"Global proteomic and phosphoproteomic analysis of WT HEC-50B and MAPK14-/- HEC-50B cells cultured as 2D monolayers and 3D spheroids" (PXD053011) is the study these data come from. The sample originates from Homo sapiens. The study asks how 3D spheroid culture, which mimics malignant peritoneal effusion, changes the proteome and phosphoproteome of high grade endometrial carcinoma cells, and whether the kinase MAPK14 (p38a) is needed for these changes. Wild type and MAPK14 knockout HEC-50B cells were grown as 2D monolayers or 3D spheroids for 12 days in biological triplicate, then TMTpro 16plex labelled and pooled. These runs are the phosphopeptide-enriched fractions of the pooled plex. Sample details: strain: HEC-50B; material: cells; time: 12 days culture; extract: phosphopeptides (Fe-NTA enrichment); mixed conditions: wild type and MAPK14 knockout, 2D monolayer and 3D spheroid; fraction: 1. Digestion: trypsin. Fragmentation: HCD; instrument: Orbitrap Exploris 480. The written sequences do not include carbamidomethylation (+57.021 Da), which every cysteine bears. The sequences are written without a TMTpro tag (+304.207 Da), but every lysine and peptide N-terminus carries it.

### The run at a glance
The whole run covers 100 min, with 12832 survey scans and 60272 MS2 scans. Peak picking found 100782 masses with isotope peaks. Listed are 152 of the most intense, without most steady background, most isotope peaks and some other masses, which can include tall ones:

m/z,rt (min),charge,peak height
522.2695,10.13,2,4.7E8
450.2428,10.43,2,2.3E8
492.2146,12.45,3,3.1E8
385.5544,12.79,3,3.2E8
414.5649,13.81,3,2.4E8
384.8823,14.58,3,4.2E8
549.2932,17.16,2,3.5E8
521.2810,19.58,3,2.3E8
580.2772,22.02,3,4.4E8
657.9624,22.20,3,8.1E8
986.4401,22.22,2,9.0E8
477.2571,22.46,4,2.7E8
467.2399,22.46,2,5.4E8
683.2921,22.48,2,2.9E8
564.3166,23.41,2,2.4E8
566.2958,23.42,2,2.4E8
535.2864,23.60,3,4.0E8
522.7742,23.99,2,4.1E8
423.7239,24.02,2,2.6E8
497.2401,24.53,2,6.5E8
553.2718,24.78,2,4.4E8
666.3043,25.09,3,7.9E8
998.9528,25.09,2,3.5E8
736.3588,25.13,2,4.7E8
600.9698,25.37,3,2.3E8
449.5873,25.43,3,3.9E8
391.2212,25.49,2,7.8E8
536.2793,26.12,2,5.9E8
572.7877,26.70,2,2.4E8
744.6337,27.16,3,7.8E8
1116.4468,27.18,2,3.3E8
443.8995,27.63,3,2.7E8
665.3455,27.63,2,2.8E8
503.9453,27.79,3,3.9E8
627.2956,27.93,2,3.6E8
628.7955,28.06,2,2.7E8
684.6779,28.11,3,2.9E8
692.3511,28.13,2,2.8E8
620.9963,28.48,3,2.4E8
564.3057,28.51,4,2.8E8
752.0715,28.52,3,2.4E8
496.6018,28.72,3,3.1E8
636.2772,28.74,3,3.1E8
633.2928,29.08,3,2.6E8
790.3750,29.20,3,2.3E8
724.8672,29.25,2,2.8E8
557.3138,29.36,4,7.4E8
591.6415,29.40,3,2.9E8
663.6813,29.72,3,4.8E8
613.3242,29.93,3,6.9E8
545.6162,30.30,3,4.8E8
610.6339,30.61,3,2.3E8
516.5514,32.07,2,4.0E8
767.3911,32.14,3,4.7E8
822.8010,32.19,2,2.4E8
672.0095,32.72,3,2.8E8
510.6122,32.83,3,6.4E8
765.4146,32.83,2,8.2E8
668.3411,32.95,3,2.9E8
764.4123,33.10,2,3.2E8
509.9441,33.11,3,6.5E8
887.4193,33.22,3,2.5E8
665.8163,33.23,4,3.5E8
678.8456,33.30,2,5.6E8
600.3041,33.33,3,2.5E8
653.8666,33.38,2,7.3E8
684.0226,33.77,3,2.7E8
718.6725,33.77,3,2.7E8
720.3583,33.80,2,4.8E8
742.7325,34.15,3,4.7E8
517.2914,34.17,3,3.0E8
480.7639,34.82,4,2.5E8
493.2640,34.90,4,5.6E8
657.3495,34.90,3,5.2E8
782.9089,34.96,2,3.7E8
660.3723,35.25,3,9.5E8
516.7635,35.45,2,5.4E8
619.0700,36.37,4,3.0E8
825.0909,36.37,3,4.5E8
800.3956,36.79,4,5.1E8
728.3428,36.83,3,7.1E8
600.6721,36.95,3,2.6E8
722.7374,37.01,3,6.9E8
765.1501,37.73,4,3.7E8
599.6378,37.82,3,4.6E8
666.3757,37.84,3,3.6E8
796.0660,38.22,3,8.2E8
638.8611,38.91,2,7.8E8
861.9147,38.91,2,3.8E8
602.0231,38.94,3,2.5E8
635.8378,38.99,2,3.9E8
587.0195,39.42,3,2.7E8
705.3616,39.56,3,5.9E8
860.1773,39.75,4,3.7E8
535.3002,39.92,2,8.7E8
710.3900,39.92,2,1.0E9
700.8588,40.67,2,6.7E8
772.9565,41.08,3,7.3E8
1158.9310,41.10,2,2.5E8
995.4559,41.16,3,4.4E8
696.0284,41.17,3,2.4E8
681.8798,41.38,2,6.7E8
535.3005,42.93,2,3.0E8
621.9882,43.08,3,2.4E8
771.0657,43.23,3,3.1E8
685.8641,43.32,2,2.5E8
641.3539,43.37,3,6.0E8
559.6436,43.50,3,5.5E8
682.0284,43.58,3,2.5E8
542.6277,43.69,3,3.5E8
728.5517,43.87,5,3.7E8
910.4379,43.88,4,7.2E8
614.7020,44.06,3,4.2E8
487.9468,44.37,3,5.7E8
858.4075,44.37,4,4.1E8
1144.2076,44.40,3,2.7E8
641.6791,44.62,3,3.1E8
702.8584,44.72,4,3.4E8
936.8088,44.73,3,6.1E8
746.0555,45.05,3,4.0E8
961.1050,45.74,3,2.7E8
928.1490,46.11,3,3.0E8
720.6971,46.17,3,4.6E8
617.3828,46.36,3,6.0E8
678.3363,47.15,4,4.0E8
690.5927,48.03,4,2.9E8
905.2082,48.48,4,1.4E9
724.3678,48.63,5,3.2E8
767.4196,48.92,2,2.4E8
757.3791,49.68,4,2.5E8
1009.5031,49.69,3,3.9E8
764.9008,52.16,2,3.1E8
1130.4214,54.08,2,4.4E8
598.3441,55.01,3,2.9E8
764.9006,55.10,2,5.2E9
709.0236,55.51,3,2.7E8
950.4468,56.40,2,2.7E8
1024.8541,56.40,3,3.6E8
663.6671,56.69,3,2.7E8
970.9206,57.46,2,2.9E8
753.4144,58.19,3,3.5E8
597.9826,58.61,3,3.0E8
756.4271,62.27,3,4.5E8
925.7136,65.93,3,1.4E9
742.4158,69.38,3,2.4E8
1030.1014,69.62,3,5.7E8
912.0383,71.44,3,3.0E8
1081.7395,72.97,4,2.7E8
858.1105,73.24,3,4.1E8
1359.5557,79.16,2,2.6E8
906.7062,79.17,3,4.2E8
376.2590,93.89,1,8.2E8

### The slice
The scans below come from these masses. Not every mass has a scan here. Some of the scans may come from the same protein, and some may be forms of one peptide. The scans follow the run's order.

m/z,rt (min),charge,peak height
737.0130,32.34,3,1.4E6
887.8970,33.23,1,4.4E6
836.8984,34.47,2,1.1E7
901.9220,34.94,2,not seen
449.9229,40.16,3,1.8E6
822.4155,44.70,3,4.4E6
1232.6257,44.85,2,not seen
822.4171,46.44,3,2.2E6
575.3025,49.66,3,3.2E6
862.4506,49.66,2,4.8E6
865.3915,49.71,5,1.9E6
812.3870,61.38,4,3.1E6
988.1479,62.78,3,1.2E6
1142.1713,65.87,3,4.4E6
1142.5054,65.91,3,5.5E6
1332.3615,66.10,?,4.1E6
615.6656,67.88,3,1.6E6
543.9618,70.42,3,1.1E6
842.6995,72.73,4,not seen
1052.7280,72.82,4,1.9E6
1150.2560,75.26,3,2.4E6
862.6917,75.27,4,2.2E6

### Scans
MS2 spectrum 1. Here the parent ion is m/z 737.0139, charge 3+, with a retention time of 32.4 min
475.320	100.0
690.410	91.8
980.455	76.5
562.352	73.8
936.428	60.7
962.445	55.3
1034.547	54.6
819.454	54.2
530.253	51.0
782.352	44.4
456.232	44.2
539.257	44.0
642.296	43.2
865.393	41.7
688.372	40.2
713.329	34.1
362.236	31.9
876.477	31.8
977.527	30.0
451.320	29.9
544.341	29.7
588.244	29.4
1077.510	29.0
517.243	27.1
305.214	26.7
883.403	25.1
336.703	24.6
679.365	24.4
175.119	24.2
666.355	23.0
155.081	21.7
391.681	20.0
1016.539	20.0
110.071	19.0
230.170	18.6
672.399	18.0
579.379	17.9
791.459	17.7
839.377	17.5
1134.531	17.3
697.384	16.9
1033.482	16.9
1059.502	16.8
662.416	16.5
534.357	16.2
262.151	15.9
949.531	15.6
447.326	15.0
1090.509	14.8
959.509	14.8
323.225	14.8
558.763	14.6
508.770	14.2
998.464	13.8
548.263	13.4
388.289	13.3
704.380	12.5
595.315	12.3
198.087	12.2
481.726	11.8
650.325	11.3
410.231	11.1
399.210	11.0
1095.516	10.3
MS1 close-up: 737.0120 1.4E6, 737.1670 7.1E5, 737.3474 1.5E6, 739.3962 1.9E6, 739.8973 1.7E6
Hits:
  GLSQEGTGPPTS[Phospho]AGEGHSR (0.98)
From: E3 ubiquitin-protein ligase RNF213 (RNF213, Q63HN8)
Matched peaks: 175.119 = y(1) | 262.151 = y(2) | 399.210 = y(3) | 456.232 = y(4) | 642.296 = y(6) | 713.329 = y(7) | 588.244 = y(11)++ | 362.236 = b(1) | 475.320 = b(2) | 562.352 = b(3) | 690.410 = b(4) | 819.454 = b(5) | 876.477 = b(6) | 977.527 = b(7) | 1034.547 = b(8) | 782.352 = y(8)-H3PO4 | 391.681 = y(8)-H3PO4++ | 883.403 = y(9)-H3PO4 | 980.455 = y(10)-H3PO4 | 1077.510 = y(11)-H3PO4 | 539.257 = y(11)-H3PO4++ | 1134.531 = y(12)-H3PO4 | 544.341 = b(3)-H2O | 672.399 = b(4)-H2O | 959.509 = b(7)-H2O | 1016.539 = b(8)-H2O | 447.326 = a(2) | 534.357 = a(3) | 662.416 = a(4) | 791.459 = a(5) | 949.531 = a(7) | 155.081 = int(GP) | 110.071 = imm(H) | 305.214 = tag ion

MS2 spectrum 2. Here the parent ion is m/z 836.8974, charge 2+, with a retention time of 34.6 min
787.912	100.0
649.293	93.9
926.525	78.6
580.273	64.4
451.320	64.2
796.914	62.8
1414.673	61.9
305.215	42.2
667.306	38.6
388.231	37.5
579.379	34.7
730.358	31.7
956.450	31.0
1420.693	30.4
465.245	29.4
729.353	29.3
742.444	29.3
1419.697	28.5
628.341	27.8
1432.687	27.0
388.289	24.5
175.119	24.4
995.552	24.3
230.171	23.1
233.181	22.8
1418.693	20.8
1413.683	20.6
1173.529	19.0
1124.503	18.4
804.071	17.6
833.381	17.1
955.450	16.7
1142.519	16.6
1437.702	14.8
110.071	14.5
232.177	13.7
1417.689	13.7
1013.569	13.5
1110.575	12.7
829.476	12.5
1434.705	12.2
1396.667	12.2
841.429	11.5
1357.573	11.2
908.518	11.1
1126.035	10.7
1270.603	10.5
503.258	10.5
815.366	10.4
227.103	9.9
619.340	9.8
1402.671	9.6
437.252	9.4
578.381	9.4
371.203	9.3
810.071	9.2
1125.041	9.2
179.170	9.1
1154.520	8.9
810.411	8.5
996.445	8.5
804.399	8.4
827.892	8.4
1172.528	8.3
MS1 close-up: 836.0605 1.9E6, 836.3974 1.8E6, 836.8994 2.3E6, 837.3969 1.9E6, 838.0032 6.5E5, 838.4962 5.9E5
Hits:
  CDS[Phospho]PSYQK (0.95)
  CDSPS[Phospho]YQK (0.05)
Positional isomers that this scan does not fully resolve.
From: Cancer/testis antigen family 45 member A10 (CT45A10, P0DMU9) (or a close relative)
Matched peaks (first sequence): 451.320 = y(1) | 579.379 = y(2) | 742.444 = y(3) | 829.476 = y(4) | 926.525 = y(5) | 465.245 = b(1) | 580.273 = b(2) | 908.518 = y(5)-H2O | 995.552 = y(6)-H3PO4 | 1110.575 = y(7)-H3PO4 | 649.293 = b(3)-H3PO4 | 833.381 = b(5)-H3PO4 | 996.445 = b(6)-H3PO4 | 1124.503 = b(7)-H3PO4 | 437.252 = a(1) | 787.912 = precursor-H3PO4++ | 827.892 = precursor-H2O++ | 305.215 = tag ion

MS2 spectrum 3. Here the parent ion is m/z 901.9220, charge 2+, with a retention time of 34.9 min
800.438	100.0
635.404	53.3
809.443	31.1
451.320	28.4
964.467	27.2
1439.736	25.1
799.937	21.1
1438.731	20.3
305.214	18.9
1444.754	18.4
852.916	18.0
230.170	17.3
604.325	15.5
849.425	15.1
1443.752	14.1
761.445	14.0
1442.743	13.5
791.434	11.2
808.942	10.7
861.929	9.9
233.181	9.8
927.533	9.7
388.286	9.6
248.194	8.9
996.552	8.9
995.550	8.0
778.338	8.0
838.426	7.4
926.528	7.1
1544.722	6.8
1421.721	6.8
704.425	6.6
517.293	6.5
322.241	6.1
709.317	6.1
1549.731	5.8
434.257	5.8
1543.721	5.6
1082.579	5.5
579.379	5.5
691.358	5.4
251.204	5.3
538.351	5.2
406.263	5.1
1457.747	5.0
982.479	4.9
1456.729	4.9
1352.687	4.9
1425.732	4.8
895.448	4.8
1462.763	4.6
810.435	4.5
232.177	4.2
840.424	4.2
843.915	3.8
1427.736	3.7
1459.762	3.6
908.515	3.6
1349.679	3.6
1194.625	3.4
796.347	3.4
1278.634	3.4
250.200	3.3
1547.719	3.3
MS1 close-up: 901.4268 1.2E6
Hits:
  ECDS[Phospho]PSYQK selected as M+1 (0.75)
  ECDSPS[Phospho]YQK selected as M+1 (0.05)
Positional isomers that this scan does not fully resolve.
From: Cancer/testis antigen family 45 member A10 (CT45A10, P0DMU9) (or a close relative), if the peptide is right
Matched peaks (first sequence): 451.320 = y(1) | 579.379 = y(2) | 926.528 = y(5) | 434.257 = b(1) | 709.317 = b(3) | 908.515 = y(5)-H2O | 995.550 = y(6)-H3PO4 | 778.338 = b(4)-H3PO4 | 406.263 = a(1) | 305.214 = tag ion | 927.533 = y(5) isotope | 996.552 = y(6)-H3PO4 isotope

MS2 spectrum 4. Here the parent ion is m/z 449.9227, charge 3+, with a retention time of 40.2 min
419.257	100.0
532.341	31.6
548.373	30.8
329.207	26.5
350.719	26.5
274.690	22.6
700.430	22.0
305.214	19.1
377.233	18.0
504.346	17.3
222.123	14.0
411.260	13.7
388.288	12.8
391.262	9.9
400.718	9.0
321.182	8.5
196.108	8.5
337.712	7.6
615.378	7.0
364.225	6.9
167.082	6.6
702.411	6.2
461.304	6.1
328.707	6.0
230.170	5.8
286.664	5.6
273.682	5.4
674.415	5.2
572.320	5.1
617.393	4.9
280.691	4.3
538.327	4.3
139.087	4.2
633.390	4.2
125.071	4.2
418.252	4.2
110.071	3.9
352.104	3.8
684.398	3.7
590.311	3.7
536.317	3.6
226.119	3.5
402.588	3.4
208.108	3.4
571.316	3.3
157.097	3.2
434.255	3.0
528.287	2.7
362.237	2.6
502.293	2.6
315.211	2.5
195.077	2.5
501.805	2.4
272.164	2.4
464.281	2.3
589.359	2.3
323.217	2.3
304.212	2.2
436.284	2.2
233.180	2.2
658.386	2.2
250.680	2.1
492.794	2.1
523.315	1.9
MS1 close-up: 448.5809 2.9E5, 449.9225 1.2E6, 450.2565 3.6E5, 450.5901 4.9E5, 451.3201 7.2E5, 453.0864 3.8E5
Hits: no confident match

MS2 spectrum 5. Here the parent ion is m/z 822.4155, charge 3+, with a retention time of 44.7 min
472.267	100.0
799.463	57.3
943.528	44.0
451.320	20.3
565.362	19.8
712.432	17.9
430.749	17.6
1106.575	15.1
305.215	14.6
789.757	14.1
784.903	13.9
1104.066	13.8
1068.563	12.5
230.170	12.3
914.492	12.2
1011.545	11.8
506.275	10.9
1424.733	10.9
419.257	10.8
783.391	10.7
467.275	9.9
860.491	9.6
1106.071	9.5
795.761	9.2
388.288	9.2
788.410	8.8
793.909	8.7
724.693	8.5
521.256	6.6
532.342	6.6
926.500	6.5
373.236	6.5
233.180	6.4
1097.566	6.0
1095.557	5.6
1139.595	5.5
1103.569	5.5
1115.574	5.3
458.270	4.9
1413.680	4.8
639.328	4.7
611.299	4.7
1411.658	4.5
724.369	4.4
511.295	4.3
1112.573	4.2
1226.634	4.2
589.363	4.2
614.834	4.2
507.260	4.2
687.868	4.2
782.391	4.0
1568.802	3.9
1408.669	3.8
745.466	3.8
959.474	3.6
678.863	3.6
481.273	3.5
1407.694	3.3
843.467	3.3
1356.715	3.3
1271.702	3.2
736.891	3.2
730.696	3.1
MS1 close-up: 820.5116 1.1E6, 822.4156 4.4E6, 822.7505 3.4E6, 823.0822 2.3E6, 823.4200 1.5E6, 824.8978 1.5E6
Hits:
  NIGRDT[Phospho]PTSAGPNSFNK selected as M+1 (0.90)
From: PEST proteolytic signal-containing nuclear protein (PCNP, Q8WW12)
Matched peaks: 451.320 = y(1) | 565.362 = y(2) | 712.432 = y(3) | 799.463 = y(4) | 419.257 = b(1) | 532.342 = b(2) | 589.363 = b(3) | 745.466 = b(4) | 373.236 = b(4)++ | 860.491 = b(5) | 430.749 = b(5)++ | 521.256 = b(6)++ | 843.467 = b(5)-NH3 | 943.528 = b(6)-H3PO4 | 472.267 = b(6)-H3PO4++ | 611.299 = b(8)-H2O++ | 614.834 = b(9)-H3PO4++ | 1356.715 = b(11)-H3PO4 | 678.863 = b(11)-H3PO4++ | 305.215 = tag ion

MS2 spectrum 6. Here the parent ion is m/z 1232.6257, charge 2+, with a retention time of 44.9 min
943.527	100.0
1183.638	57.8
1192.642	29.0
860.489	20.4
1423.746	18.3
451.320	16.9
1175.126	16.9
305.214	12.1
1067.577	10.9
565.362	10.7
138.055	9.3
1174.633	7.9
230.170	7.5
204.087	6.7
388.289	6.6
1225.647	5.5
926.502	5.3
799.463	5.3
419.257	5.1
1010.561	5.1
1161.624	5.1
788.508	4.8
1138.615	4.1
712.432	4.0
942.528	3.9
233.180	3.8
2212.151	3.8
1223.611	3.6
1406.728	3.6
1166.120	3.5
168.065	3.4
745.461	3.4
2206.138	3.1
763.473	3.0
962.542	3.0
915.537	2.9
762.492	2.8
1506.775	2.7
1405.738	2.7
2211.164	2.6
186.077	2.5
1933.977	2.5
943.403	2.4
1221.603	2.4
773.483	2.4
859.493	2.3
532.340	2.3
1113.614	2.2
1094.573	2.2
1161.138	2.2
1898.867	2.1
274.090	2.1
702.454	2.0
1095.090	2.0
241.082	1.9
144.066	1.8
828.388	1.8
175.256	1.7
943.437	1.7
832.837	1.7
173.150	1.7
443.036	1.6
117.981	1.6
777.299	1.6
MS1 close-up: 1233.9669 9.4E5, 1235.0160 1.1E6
Hits:
  NIGRDT[Phospho]PTSAGPNSFNK (0.99)
From: PEST proteolytic signal-containing nuclear protein (PCNP, Q8WW12)
Matched peaks: 451.320 = y(1) | 565.362 = y(2) | 712.432 = y(3) | 799.463 = y(4) | 1010.561 = y(6) | 1067.577 = y(7) | 1138.615 = y(8) | 1225.647 = y(9) | 1423.746 = y(11) | 419.257 = b(1) | 532.340 = b(2) | 745.461 = b(4) | 860.489 = b(5) | 1405.738 = y(11)-H2O | 1406.728 = y(11)-NH3 | 1506.775 = y(12)-H3PO4 | 943.527 = b(6)-H3PO4 | 1221.603 = b(8)-H2O | 1183.638 = precursor-H3PO4++ | 1223.611 = precursor-H2O++ | 305.214 = tag ion

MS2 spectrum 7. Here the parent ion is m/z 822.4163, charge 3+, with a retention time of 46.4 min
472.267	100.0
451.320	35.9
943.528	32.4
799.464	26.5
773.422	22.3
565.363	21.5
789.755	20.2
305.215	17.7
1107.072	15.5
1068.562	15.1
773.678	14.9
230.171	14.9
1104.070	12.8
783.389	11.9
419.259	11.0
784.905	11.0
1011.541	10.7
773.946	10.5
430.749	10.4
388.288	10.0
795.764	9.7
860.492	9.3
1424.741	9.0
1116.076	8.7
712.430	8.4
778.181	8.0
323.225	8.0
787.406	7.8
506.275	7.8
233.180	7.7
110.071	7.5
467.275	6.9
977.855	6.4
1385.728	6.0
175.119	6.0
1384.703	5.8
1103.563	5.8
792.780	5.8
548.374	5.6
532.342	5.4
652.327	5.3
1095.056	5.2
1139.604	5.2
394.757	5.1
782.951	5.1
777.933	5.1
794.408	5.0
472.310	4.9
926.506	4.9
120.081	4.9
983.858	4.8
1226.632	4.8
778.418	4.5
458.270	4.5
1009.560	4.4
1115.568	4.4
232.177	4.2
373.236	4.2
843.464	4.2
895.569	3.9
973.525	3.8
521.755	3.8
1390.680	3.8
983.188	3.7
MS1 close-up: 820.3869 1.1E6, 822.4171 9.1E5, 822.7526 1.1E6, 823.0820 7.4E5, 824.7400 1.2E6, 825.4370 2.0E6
Hits:
  NIGRDT[Phospho]PTSAGPNSFNK selected as M+1 (0.75)
From: PEST proteolytic signal-containing nuclear protein (PCNP, Q8WW12), if the peptide is right
Matched peaks: 451.320 = y(1) | 565.363 = y(2) | 712.430 = y(3) | 799.464 = y(4) | 419.259 = b(1) | 532.342 = b(2) | 373.236 = b(4)++ | 860.492 = b(5) | 430.749 = b(5)++ | 843.464 = b(5)-NH3 | 943.528 = b(6)-H3PO4 | 472.267 = b(6)-H3PO4++ | 120.081 = imm(F) | 305.215 = tag ion

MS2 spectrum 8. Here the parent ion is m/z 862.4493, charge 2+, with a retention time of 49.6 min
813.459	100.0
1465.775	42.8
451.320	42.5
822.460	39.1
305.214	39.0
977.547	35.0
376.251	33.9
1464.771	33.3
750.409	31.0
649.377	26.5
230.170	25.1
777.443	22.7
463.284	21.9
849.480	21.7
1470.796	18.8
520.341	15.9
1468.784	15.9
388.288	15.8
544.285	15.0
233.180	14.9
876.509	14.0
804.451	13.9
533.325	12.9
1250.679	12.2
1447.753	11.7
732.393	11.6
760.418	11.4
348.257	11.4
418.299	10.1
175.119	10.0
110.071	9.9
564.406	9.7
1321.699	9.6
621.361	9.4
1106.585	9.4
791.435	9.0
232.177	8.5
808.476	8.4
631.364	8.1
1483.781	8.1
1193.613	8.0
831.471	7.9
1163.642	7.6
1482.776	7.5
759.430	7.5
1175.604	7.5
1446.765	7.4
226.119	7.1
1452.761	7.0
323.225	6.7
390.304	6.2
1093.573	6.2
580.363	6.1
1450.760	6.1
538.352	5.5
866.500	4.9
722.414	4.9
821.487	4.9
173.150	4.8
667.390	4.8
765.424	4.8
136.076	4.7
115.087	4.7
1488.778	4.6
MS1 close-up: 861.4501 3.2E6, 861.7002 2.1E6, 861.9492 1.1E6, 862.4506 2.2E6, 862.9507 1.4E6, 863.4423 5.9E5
Hits:
  ASWTVQES[Phospho]K (0.99)
From: E3 ubiquitin-protein ligase RNF213 (RNF213, Q63HN8)
Matched peaks: 451.320 = y(1) | 376.251 = b(1) | 463.284 = b(2) | 750.409 = b(4) | 849.480 = b(5) | 977.547 = b(6) | 1106.585 = b(7) | 520.341 = y(2)-H3PO4 | 777.443 = y(4)-H3PO4 | 876.509 = y(5)-H3PO4 | 1163.642 = y(7)-H3PO4 | 1250.679 = y(8)-H3PO4 | 732.393 = b(4)-H2O | 831.471 = b(5)-H2O | 1175.604 = b(8)-H3PO4 | 348.257 = a(1) | 722.414 = a(4) | 821.487 = a(5) | 813.459 = precursor-H3PO4++ | 305.214 = tag ion

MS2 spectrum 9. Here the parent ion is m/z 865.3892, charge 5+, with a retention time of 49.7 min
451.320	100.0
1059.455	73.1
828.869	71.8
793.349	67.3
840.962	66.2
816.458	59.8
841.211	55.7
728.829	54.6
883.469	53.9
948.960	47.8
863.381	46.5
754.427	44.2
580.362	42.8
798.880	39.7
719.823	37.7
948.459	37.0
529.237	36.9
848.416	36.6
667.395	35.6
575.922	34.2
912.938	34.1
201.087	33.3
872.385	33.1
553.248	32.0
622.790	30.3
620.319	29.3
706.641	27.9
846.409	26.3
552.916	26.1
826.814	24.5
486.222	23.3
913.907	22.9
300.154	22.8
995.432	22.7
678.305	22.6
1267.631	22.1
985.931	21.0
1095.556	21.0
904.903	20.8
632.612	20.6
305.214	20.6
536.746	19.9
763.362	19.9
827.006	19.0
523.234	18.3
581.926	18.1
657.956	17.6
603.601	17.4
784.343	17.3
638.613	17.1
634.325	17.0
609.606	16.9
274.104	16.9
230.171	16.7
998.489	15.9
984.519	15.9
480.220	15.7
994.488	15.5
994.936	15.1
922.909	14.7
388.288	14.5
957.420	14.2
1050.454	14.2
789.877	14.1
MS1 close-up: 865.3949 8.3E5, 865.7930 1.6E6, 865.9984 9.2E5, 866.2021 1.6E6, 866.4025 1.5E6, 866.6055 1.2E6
Hits:
  AEDGHEEAMETEASTSGEVAEVAEEAM[Oxidation]ETESSEKV (0.30)
  AEDGHEEAM[Oxidation]ETEASTSGEVAEVAEEAMETESSEKV (0.30)
Positional isomers that this scan does not fully resolve.
From: E3 ubiquitin-protein ligase RNF213 (RNF213, Q63HN8), if the peptide is right
Matched peaks (first sequence): 994.488 = y(15)++ | 620.319 = b(3) | 536.746 = b(7)++ | 305.214 = tag ion

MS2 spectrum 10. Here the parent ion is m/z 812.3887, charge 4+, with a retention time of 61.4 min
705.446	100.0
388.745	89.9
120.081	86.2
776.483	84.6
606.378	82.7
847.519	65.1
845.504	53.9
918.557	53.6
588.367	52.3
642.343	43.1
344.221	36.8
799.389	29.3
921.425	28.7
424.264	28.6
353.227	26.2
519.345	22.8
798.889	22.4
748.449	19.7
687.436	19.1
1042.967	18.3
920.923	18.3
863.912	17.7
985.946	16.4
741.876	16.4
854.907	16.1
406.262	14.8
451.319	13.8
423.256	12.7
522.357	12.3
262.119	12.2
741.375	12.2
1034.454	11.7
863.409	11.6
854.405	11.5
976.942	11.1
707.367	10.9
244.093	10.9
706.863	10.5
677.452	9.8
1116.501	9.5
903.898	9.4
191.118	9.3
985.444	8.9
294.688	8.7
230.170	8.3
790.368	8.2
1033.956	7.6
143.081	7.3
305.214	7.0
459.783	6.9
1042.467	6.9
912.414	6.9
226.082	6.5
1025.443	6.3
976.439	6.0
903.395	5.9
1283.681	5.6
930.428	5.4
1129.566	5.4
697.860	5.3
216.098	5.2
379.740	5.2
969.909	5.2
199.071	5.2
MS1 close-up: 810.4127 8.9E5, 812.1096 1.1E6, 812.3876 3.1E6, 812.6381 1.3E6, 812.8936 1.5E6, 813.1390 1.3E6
Hits:
  TLSVAAAFNEDEDSEPEEM[Dioxidation]PPEAK (0.80)
From: PEST proteolytic signal-containing nuclear protein (PCNP, Q8WW12), if the peptide is right
Matched peaks: 451.319 = y(1) | 522.357 = y(2) | 748.449 = y(4) | 845.504 = y(5) | 423.256 = y(5)++ | 912.414 = y(13)++ | 1034.454 = y(15)++ | 406.262 = b(1) | 519.345 = b(2) | 606.378 = b(3) | 705.446 = b(4) | 776.483 = b(5) | 847.519 = b(6) | 918.557 = b(7) | 903.898 = y(13)-NH3++ | 1025.443 = y(15)-H2O++ | 588.367 = b(3)-H2O | 687.436 = b(4)-H2O | 677.452 = a(4) | 143.081 = int(AA) | 216.098 = int(NE-CO) | 226.082 = int(NE-H2O) | 244.093 = int(NE) | 262.119 = int(FN) | 120.081 = imm(F) | 305.214 = tag ion

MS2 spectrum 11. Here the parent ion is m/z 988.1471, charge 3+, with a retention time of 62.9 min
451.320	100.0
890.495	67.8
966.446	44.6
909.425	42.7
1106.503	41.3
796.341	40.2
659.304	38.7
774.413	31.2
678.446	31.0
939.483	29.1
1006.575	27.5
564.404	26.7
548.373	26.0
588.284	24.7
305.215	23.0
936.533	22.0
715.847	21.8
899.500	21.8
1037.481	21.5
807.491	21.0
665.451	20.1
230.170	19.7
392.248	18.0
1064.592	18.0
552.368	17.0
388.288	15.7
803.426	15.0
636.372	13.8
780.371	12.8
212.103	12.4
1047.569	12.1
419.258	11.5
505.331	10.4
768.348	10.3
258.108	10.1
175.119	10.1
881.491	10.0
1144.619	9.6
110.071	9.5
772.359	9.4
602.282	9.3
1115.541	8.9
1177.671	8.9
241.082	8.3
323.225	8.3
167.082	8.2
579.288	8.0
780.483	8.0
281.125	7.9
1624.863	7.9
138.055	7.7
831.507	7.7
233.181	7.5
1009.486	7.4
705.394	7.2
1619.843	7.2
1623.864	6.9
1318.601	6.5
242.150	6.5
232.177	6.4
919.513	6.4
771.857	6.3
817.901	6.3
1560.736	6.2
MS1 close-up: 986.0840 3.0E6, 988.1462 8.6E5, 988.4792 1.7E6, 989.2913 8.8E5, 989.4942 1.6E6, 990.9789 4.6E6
Hits:
  NCGCLGAS[Phospho]PNLEQLQEENLK (0.99)
From: Arginine--tRNA ligase, cytoplasmic (RARS1, P54136)
Matched peaks: 451.320 = y(1) | 564.404 = y(2) | 678.446 = y(3) | 807.491 = y(4) | 936.533 = y(5) | 1064.592 = y(6) | 1177.671 = y(7) | 419.258 = b(1) | 579.288 = b(2) | 796.341 = b(4) | 909.425 = b(5) | 966.446 = b(6) | 1037.481 = b(7) | 919.513 = y(5)-NH3 | 1047.569 = y(6)-NH3 | 1106.503 = b(8)-H3PO4 | 768.348 = a(4) | 1009.486 = a(7) | 242.150 = int(LGA) | 305.215 = tag ion

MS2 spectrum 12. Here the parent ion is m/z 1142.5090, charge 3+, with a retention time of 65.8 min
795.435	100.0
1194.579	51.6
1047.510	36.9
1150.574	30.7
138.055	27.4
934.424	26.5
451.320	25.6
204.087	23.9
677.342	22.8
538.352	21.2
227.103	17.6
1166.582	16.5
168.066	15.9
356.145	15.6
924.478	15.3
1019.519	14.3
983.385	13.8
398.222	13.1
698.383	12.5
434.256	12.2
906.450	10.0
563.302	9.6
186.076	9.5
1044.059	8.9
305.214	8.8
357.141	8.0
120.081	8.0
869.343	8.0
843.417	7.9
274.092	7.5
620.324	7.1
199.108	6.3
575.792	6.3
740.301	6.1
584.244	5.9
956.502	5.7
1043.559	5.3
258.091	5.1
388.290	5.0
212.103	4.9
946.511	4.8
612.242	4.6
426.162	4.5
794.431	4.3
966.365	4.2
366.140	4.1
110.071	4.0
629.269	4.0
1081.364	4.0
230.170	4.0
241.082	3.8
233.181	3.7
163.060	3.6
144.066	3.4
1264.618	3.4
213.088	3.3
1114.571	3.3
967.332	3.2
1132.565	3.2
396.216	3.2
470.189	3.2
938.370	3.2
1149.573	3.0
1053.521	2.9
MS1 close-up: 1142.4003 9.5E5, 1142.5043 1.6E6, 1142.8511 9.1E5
Hits:
  EEGGPCLFPGSDS[Phospho]WQENPEEPCSK selected as M+1 (0.50)
  EEGGPCLFPGS[Phospho]DSWQENPEEPCSK selected as M+1 (0.45)
Positional isomers that this scan does not fully resolve.
From: E3 ubiquitin-protein ligase RNF213 (RNF213, Q63HN8)
Matched peaks (first sequence): 451.320 = y(1) | 538.352 = y(2) | 698.383 = y(3) | 795.435 = y(4) | 398.222 = y(4)++ | 924.478 = y(5) | 1053.521 = y(6) | 1150.574 = y(7) | 575.792 = y(7)++ | 1264.618 = y(8) | 434.256 = b(1) | 563.302 = b(2) | 620.324 = b(3) | 677.342 = b(4) | 934.424 = b(6) | 1047.510 = b(7) | 1194.579 = b(8) | 1132.565 = y(7)-H2O | 1019.519 = a(7) | 1166.582 = a(8) | 199.108 = int(PE-CO) | 212.103 = int(NP) | 227.103 = int(PE) | 258.091 = int(PC) | 356.145 = int(PEE) | 357.141 = int(PGSD) | 470.189 = int(ENPE) | 120.081 = imm(F) | 305.214 = tag ion

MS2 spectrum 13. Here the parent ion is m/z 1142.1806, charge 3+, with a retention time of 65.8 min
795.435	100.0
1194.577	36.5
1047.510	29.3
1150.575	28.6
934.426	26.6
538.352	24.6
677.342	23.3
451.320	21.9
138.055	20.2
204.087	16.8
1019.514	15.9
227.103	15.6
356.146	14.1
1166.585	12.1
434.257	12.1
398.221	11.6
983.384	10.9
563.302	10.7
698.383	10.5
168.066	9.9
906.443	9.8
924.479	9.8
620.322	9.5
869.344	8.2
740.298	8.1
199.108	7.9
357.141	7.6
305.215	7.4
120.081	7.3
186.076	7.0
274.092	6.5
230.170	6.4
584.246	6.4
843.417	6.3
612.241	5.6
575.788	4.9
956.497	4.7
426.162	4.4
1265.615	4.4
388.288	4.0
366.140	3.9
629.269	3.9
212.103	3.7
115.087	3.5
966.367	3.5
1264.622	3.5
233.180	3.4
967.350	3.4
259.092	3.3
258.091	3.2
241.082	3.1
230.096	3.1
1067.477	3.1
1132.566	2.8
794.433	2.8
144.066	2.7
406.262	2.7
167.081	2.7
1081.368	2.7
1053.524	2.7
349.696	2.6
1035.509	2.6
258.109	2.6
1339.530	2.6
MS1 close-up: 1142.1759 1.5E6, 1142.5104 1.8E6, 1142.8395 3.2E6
Hits:
  EEGGPCLFPGSDS[Phospho]WQENPEEPCSK (0.45)
  EEGGPCLFPGS[Phospho]DSWQENPEEPCSK (0.40)
Positional isomers that this scan does not fully resolve.
From: E3 ubiquitin-protein ligase RNF213 (RNF213, Q63HN8)
Matched peaks (first sequence): 451.320 = y(1) | 538.352 = y(2) | 698.383 = y(3) | 349.696 = y(3)++ | 795.435 = y(4) | 398.221 = y(4)++ | 924.479 = y(5) | 1053.524 = y(6) | 1150.575 = y(7) | 575.788 = y(7)++ | 1264.622 = y(8) | 434.257 = b(1) | 563.302 = b(2) | 620.322 = b(3) | 677.342 = b(4) | 934.426 = b(6) | 1047.510 = b(7) | 1194.577 = b(8) | 1035.509 = y(6)-H2O | 1132.566 = y(7)-H2O | 406.262 = a(1) | 1019.514 = a(7) | 1166.585 = a(8) | 199.108 = int(PE-CO) | 212.103 = int(NP) | 227.103 = int(PE) | 230.096 = int(PC-CO) | 241.082 = int(EE-H2O) | 258.091 = int(PC) | 258.109 = int(QE) | 259.092 = int(EE) | 356.146 = int(PEE) | 357.141 = int(PGSD) | 120.081 = imm(F) | 305.215 = tag ion | 1265.615 = y(8) isotope

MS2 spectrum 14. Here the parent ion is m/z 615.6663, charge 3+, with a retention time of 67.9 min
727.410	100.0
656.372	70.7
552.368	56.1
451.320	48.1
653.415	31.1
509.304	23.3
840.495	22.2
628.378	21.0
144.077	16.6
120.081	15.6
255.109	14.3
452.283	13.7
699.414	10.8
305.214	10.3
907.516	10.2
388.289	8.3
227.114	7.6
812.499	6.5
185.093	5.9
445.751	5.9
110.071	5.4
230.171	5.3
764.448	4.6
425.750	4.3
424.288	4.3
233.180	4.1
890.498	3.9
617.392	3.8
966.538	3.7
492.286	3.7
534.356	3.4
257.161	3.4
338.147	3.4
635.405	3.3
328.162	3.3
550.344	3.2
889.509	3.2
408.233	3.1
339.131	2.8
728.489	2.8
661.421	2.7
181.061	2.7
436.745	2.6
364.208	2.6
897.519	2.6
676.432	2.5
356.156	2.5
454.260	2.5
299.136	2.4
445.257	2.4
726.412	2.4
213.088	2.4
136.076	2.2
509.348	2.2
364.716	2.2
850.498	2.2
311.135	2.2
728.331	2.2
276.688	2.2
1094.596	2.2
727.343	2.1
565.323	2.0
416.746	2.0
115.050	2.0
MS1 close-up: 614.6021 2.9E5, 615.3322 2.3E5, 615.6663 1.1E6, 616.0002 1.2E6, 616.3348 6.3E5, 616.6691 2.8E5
Hits:
  FGFAIGS[Phospho]QTTK (0.99)
From: PEST proteolytic signal-containing nuclear protein (PCNP, Q8WW12)
Matched peaks: 451.320 = y(1) | 552.368 = y(2) | 276.688 = y(2)++ | 653.415 = y(3) | 452.283 = b(1) | 509.304 = b(2) | 656.372 = b(3) | 727.410 = b(4) | 840.495 = b(5) | 897.519 = b(6) | 534.356 = y(2)-H2O | 635.405 = y(3)-H2O | 764.448 = y(4)-NH3 | 850.498 = y(5)-H3PO4 | 425.750 = y(5)-H3PO4++ | 907.516 = y(6)-H3PO4 | 454.260 = y(6)-H3PO4++ | 966.538 = b(7)-H3PO4 | 1094.596 = b(8)-H3PO4 | 424.288 = a(1) | 628.378 = a(3) | 699.414 = a(4) | 812.499 = a(5) | 120.081 = imm(F) | 305.214 = tag ion

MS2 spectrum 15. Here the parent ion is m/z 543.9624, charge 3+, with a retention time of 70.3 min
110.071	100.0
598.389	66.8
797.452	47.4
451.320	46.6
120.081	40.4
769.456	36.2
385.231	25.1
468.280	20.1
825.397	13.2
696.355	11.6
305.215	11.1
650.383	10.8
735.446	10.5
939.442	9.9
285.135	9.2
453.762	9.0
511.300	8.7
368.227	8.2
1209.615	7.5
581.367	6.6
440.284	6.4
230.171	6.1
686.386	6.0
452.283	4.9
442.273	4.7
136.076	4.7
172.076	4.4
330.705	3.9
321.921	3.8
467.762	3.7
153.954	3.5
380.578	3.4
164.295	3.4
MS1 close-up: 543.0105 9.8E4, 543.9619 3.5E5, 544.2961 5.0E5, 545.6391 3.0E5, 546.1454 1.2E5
Hits:
  YLS[Phospho]FHFK (0.99)
From: Biliverdin reductase A (BLVRA, P53004)
Matched peaks: 451.320 = y(1) | 598.389 = y(2) | 735.446 = y(3) | 368.227 = y(3)++ | 468.280 = b(1) | 581.367 = b(2) | 650.383 = b(3)-H3PO4 | 797.452 = b(4)-H3PO4 | 467.762 = b(5)-H3PO4++ | 440.284 = a(1) | 511.300 = precursor-H3PO4+++ | 285.135 = int(FH) | 110.071 = imm(H) | 120.081 = imm(F) | 136.076 = imm(Y) | 305.215 = tag ion

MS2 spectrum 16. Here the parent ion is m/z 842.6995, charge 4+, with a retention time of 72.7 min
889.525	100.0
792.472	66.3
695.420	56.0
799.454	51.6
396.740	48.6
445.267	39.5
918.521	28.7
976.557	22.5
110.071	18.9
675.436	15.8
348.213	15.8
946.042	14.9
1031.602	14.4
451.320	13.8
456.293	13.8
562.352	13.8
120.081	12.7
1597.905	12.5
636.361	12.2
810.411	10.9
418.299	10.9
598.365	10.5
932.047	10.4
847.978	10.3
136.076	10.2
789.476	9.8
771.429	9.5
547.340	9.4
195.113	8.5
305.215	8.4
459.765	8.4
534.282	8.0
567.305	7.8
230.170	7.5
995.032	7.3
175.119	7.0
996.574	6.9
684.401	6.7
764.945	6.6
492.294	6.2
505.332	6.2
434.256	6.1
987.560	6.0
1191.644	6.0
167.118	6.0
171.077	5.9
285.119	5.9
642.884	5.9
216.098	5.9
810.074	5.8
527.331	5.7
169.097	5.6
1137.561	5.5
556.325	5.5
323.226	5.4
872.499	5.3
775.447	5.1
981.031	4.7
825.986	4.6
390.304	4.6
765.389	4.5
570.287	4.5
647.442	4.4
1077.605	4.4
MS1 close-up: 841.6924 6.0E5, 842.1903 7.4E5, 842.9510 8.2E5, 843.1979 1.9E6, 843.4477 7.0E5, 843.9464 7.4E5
Hits:
  LSGINEIPRPFS[Phospho]PPVTSNTSPPPAAPLAR (0.99)
From: F-BAR domain only protein 2 (FCHO2, Q0JRZ9)
Matched peaks: 175.119 = y(1) | 456.293 = y(4) | 527.331 = y(5) | 598.365 = y(6) | 695.420 = y(7) | 348.213 = y(7)++ | 792.472 = y(8) | 396.740 = y(8)++ | 889.525 = y(9) | 445.267 = y(9)++ | 976.557 = y(10) | 1077.605 = y(11) | 1191.644 = y(12) | 418.299 = b(1) | 505.332 = b(2) | 562.352 = b(3) | 675.436 = b(4) | 789.476 = b(5) | 918.521 = b(6) | 1031.602 = b(7) | 642.884 = b(9)++ | 764.945 = b(11)++ | 995.032 = b(15)++ | 775.447 = y(8)-NH3 | 872.499 = y(9)-NH3 | 1597.905 = b(12)-H3PO4 | 799.454 = b(12)-H3PO4++ | 847.978 = b(13)-H3PO4++ | 946.042 = b(15)-H3PO4++ | 996.574 = b(16)-H3PO4++ | 390.304 = a(1) | 647.442 = a(4) | 167.118 = int(PP-CO) | 169.097 = int(PA) | 195.113 = int(PP) | 216.098 = int(NT) | 120.081 = imm(F) | 305.215 = tag ion

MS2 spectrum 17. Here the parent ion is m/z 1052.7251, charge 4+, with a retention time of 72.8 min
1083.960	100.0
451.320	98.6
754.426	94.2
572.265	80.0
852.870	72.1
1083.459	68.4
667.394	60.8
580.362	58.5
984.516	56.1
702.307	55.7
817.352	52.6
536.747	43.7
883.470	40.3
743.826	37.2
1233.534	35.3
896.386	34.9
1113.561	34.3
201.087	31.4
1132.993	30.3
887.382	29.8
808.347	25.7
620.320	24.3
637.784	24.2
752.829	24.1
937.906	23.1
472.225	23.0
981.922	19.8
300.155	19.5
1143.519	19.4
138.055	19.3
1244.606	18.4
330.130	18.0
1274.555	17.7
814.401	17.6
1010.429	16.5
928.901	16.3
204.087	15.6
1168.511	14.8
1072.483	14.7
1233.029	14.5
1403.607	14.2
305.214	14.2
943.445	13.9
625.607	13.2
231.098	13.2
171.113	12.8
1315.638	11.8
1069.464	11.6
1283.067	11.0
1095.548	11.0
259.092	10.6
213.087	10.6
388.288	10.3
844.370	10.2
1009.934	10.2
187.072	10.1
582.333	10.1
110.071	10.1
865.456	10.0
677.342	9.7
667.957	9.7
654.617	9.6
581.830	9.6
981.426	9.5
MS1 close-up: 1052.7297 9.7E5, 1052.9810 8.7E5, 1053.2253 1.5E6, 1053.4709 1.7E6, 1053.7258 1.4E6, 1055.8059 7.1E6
Hits:
  AEDGHEEAMETEASTSGEVAEVAEEAMETESSEK (0.99)
From: E3 ubiquitin-protein ligase RNF213 (RNF213, Q63HN8)
Matched peaks: 451.320 = y(1) | 580.362 = y(2) | 667.394 = y(3) | 754.426 = y(4) | 883.470 = y(5) | 984.516 = y(6) | 1113.561 = y(7) | 1244.606 = y(8) | 1315.638 = y(9) | 620.320 = b(3) | 677.342 = b(4) | 814.401 = b(5) | 943.445 = b(6) | 472.225 = b(6)++ | 1072.483 = b(7) | 536.747 = b(7)++ | 1143.519 = b(8) | 572.265 = b(8)++ | 1274.555 = b(9) | 637.784 = b(9)++ | 1403.607 = b(10) | 702.307 = b(10)++ | 752.829 = b(11)++ | 817.352 = b(12)++ | 852.870 = b(13)++ | 896.386 = b(14)++ | 1083.459 = b(18)++ | 1132.993 = b(19)++ | 1168.511 = b(20)++ | 1233.029 = b(21)++ | 865.456 = y(5)-H2O | 1095.548 = y(7)-H2O | 743.826 = b(11)-H2O++ | 808.347 = b(12)-H2O++ | 887.382 = b(14)-H2O++ | 937.906 = b(15)-H2O++ | 981.426 = b(16)-H2O++ | 1009.934 = b(17)-H2O++ | 171.113 = int(VA) | 187.072 = int(GE) | 201.087 = int(EA) | 213.087 = int(ET-H2O) | 231.098 = int(ET) | 259.092 = int(EE) | 300.155 = int(EVA) | 330.130 = int(EEA) | 110.071 = imm(H) | 305.214 = tag ion | 981.922 = b(16)-H2O++ isotope | 1010.429 = b(17)-H2O++ isotope | 1083.960 = b(18)++ isotope | 1233.534 = b(21)++ isotope

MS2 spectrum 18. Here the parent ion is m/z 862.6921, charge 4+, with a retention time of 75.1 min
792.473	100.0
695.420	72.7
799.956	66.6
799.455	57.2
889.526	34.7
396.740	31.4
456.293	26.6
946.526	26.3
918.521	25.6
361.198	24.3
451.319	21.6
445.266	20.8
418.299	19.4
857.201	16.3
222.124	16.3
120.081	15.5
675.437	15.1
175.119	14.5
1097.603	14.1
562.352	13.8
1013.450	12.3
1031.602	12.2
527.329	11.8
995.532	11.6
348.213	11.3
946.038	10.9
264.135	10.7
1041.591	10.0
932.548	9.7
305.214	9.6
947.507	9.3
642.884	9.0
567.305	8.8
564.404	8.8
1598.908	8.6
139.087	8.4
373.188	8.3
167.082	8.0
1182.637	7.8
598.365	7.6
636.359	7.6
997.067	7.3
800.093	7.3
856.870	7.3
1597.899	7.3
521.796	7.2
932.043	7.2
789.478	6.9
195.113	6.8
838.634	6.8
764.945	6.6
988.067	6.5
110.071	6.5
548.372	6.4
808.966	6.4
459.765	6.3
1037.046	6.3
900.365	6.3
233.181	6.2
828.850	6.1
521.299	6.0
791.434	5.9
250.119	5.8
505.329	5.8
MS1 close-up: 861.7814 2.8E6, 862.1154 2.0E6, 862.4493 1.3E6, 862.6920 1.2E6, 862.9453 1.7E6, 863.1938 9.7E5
Relative to scan 16, the neutral mass is about 79.97 Da heavier. Shared peaks include that scan's y(5), y(6), y(7), y(7)++, y(8), y(8)++, y(9) and y(9)++.
Hits:
  LSGINEIPRPFS[Phospho]PPVTSNTS[Phospho]PPPAAPLAR (0.75)
  LSGINEIPRPFS[Phospho]PPVTS[Phospho]NTSPPPAAPLAR (0.10)
  LSGINEIPRPFS[Phospho]PPVTSNT[Phospho]SPPPAAPLAR (0.05)
  LSGINEIPRPFS[Phospho]PPVT[Phospho]SNTSPPPAAPLAR (0.05)
Positional isomers that this scan does not fully resolve.
From: F-BAR domain only protein 2 (FCHO2, Q0JRZ9)
Matched peaks (first sequence): 175.119 = y(1) | 456.293 = y(4) | 527.329 = y(5) | 598.365 = y(6) | 695.420 = y(7) | 348.213 = y(7)++ | 792.473 = y(8) | 396.740 = y(8)++ | 889.526 = y(9) | 445.266 = y(9)++ | 418.299 = b(1) | 505.329 = b(2) | 562.352 = b(3) | 675.437 = b(4) | 789.478 = b(5) | 918.521 = b(6) | 1031.602 = b(7) | 642.884 = b(9)++ | 764.945 = b(11)++ | 1597.899 = b(12)-H3PO4 | 799.455 = b(12)-H3PO4++ | 946.038 = b(15)-H3PO4++ | 1037.046 = b(16)-NH3++ | 195.113 = int(PP) | 120.081 = imm(F) | 305.214 = tag ion | 799.956 = b(12)-H3PO4++ isotope | 1598.908 = b(12)-H3PO4 isotope

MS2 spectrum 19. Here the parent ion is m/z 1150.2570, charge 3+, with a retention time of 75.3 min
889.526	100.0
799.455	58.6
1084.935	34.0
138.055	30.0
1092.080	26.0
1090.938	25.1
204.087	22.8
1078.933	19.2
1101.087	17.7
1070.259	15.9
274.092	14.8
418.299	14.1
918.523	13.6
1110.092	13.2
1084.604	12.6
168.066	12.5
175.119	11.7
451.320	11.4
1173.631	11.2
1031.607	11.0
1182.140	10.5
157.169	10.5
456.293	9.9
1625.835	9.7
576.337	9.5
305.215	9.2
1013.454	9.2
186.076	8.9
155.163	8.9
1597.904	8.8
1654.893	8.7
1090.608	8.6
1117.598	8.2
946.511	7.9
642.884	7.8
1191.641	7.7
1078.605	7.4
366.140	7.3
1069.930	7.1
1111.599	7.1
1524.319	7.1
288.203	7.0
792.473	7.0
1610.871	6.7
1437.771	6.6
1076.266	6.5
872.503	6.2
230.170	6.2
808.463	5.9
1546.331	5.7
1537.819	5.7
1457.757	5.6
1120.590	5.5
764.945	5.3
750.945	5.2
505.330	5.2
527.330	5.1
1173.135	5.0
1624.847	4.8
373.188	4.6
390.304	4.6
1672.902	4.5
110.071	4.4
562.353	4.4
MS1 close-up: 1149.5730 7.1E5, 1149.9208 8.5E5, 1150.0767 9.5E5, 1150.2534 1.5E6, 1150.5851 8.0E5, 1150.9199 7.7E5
Hits:
  LSGINEIPRPFS[Phospho]PPVTSNTS[Phospho]PPPAAPLAR selected as M+1 (0.65)
  LSGINEIPRPFS[Phospho]PPVTS[Phospho]NTSPPPAAPLAR selected as M+1 (0.20)
  LSGINEIPRPFS[Phospho]PPVT[Phospho]SNTSPPPAAPLAR selected as M+1 (0.05)
Positional isomers that this scan does not fully resolve.
From: F-BAR domain only protein 2 (FCHO2, Q0JRZ9)
Matched peaks (first sequence): 175.119 = y(1) | 456.293 = y(4) | 527.330 = y(5) | 792.473 = y(8) | 889.526 = y(9) | 418.299 = b(1) | 505.330 = b(2) | 562.353 = b(3) | 918.523 = b(6) | 1031.607 = b(7) | 642.884 = b(9)++ | 764.945 = b(11)++ | 872.503 = y(9)-NH3 | 1173.631 = y(12)-H3PO4 | 1654.893 = y(17)-H3PO4 | 1597.904 = b(12)-H3PO4 | 799.455 = b(12)-H3PO4++ | 390.304 = a(1) | 305.215 = tag ion

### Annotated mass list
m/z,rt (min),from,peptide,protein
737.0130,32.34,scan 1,GLSQEGTGPPTS[Phospho]AGEGHSR,RNF213
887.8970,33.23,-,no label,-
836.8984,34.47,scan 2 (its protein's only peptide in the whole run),CDS[Phospho]PSYQK (site uncertain),CT45A10 (or a close relative) (rests on one peptide)
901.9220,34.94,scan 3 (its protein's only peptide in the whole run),ECDS[Phospho]PSYQK selected as M+1 (uncertain),"CT45A10 (or a close relative), if the peptide is right (rests on one peptide)"
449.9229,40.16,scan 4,no label,-
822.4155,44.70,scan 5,NIGRDT[Phospho]PTSAGPNSFNK selected as M+1,PCNP
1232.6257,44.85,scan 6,NIGRDT[Phospho]PTSAGPNSFNK,PCNP
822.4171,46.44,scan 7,NIGRDT[Phospho]PTSAGPNSFNK selected as M+1 (uncertain),"PCNP, if the peptide is right"
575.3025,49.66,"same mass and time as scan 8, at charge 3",ASWTVQES[Phospho]K,RNF213
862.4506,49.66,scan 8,ASWTVQES[Phospho]K,RNF213
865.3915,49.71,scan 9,AEDGHEEAMETEASTSGEVAEVAEEAM[Oxidation]ETESSEKV (only a guess),"RNF213, if the peptide is right"
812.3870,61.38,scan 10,TLSVAAAFNEDEDSEPEEM[Dioxidation]PPEAK (uncertain),"PCNP, if the peptide is right"
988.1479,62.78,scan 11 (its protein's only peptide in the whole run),NCGCLGAS[Phospho]PNLEQLQEENLK,RARS1 (rests on one peptide)
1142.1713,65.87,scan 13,EEGGPCLFPGSDS[Phospho]WQENPEEPCSK (site uncertain),RNF213
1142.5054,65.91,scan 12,EEGGPCLFPGSDS[Phospho]WQENPEEPCSK selected as M+1 (site uncertain),RNF213
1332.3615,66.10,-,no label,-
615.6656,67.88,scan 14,FGFAIGS[Phospho]QTTK,PCNP
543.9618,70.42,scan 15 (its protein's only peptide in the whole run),YLS[Phospho]FHFK,BLVRA (rests on one peptide)
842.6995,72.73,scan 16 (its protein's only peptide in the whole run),LSGINEIPRPFS[Phospho]PPVTSNTSPPPAAPLAR,FCHO2 (rests on one peptide)
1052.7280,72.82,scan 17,AEDGHEEAMETEASTSGEVAEVAEEAMETESSEK,RNF213
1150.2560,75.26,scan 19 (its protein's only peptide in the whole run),LSGINEIPRPFS[Phospho]PPVTSNTS[Phospho]PPPAAPLAR selected as M+1 (site uncertain),FCHO2 (rests on one peptide)
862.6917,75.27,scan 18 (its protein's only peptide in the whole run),LSGINEIPRPFS[Phospho]PPVTSNTS[Phospho]PPPAAPLAR (site uncertain),FCHO2 (rests on one peptide)

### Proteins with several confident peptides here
- Scans 1, 8, 12, 13 and 17: 4 peptides of E3 ubiquitin-protein ligase RNF213 (RNF213, Q63HN8). These scans cover residues 57-89, 215-233 and 3481-3514 of its 5207 residues. Scan 9 may belong here too.
- Scans 5, 6 and 14: 2 peptides of PEST proteolytic signal-containing nuclear protein (PCNP, Q8WW12). These scans cover residues 71-81 and 134-150 of its 178 residues. Scans 7 and 10 may belong here too.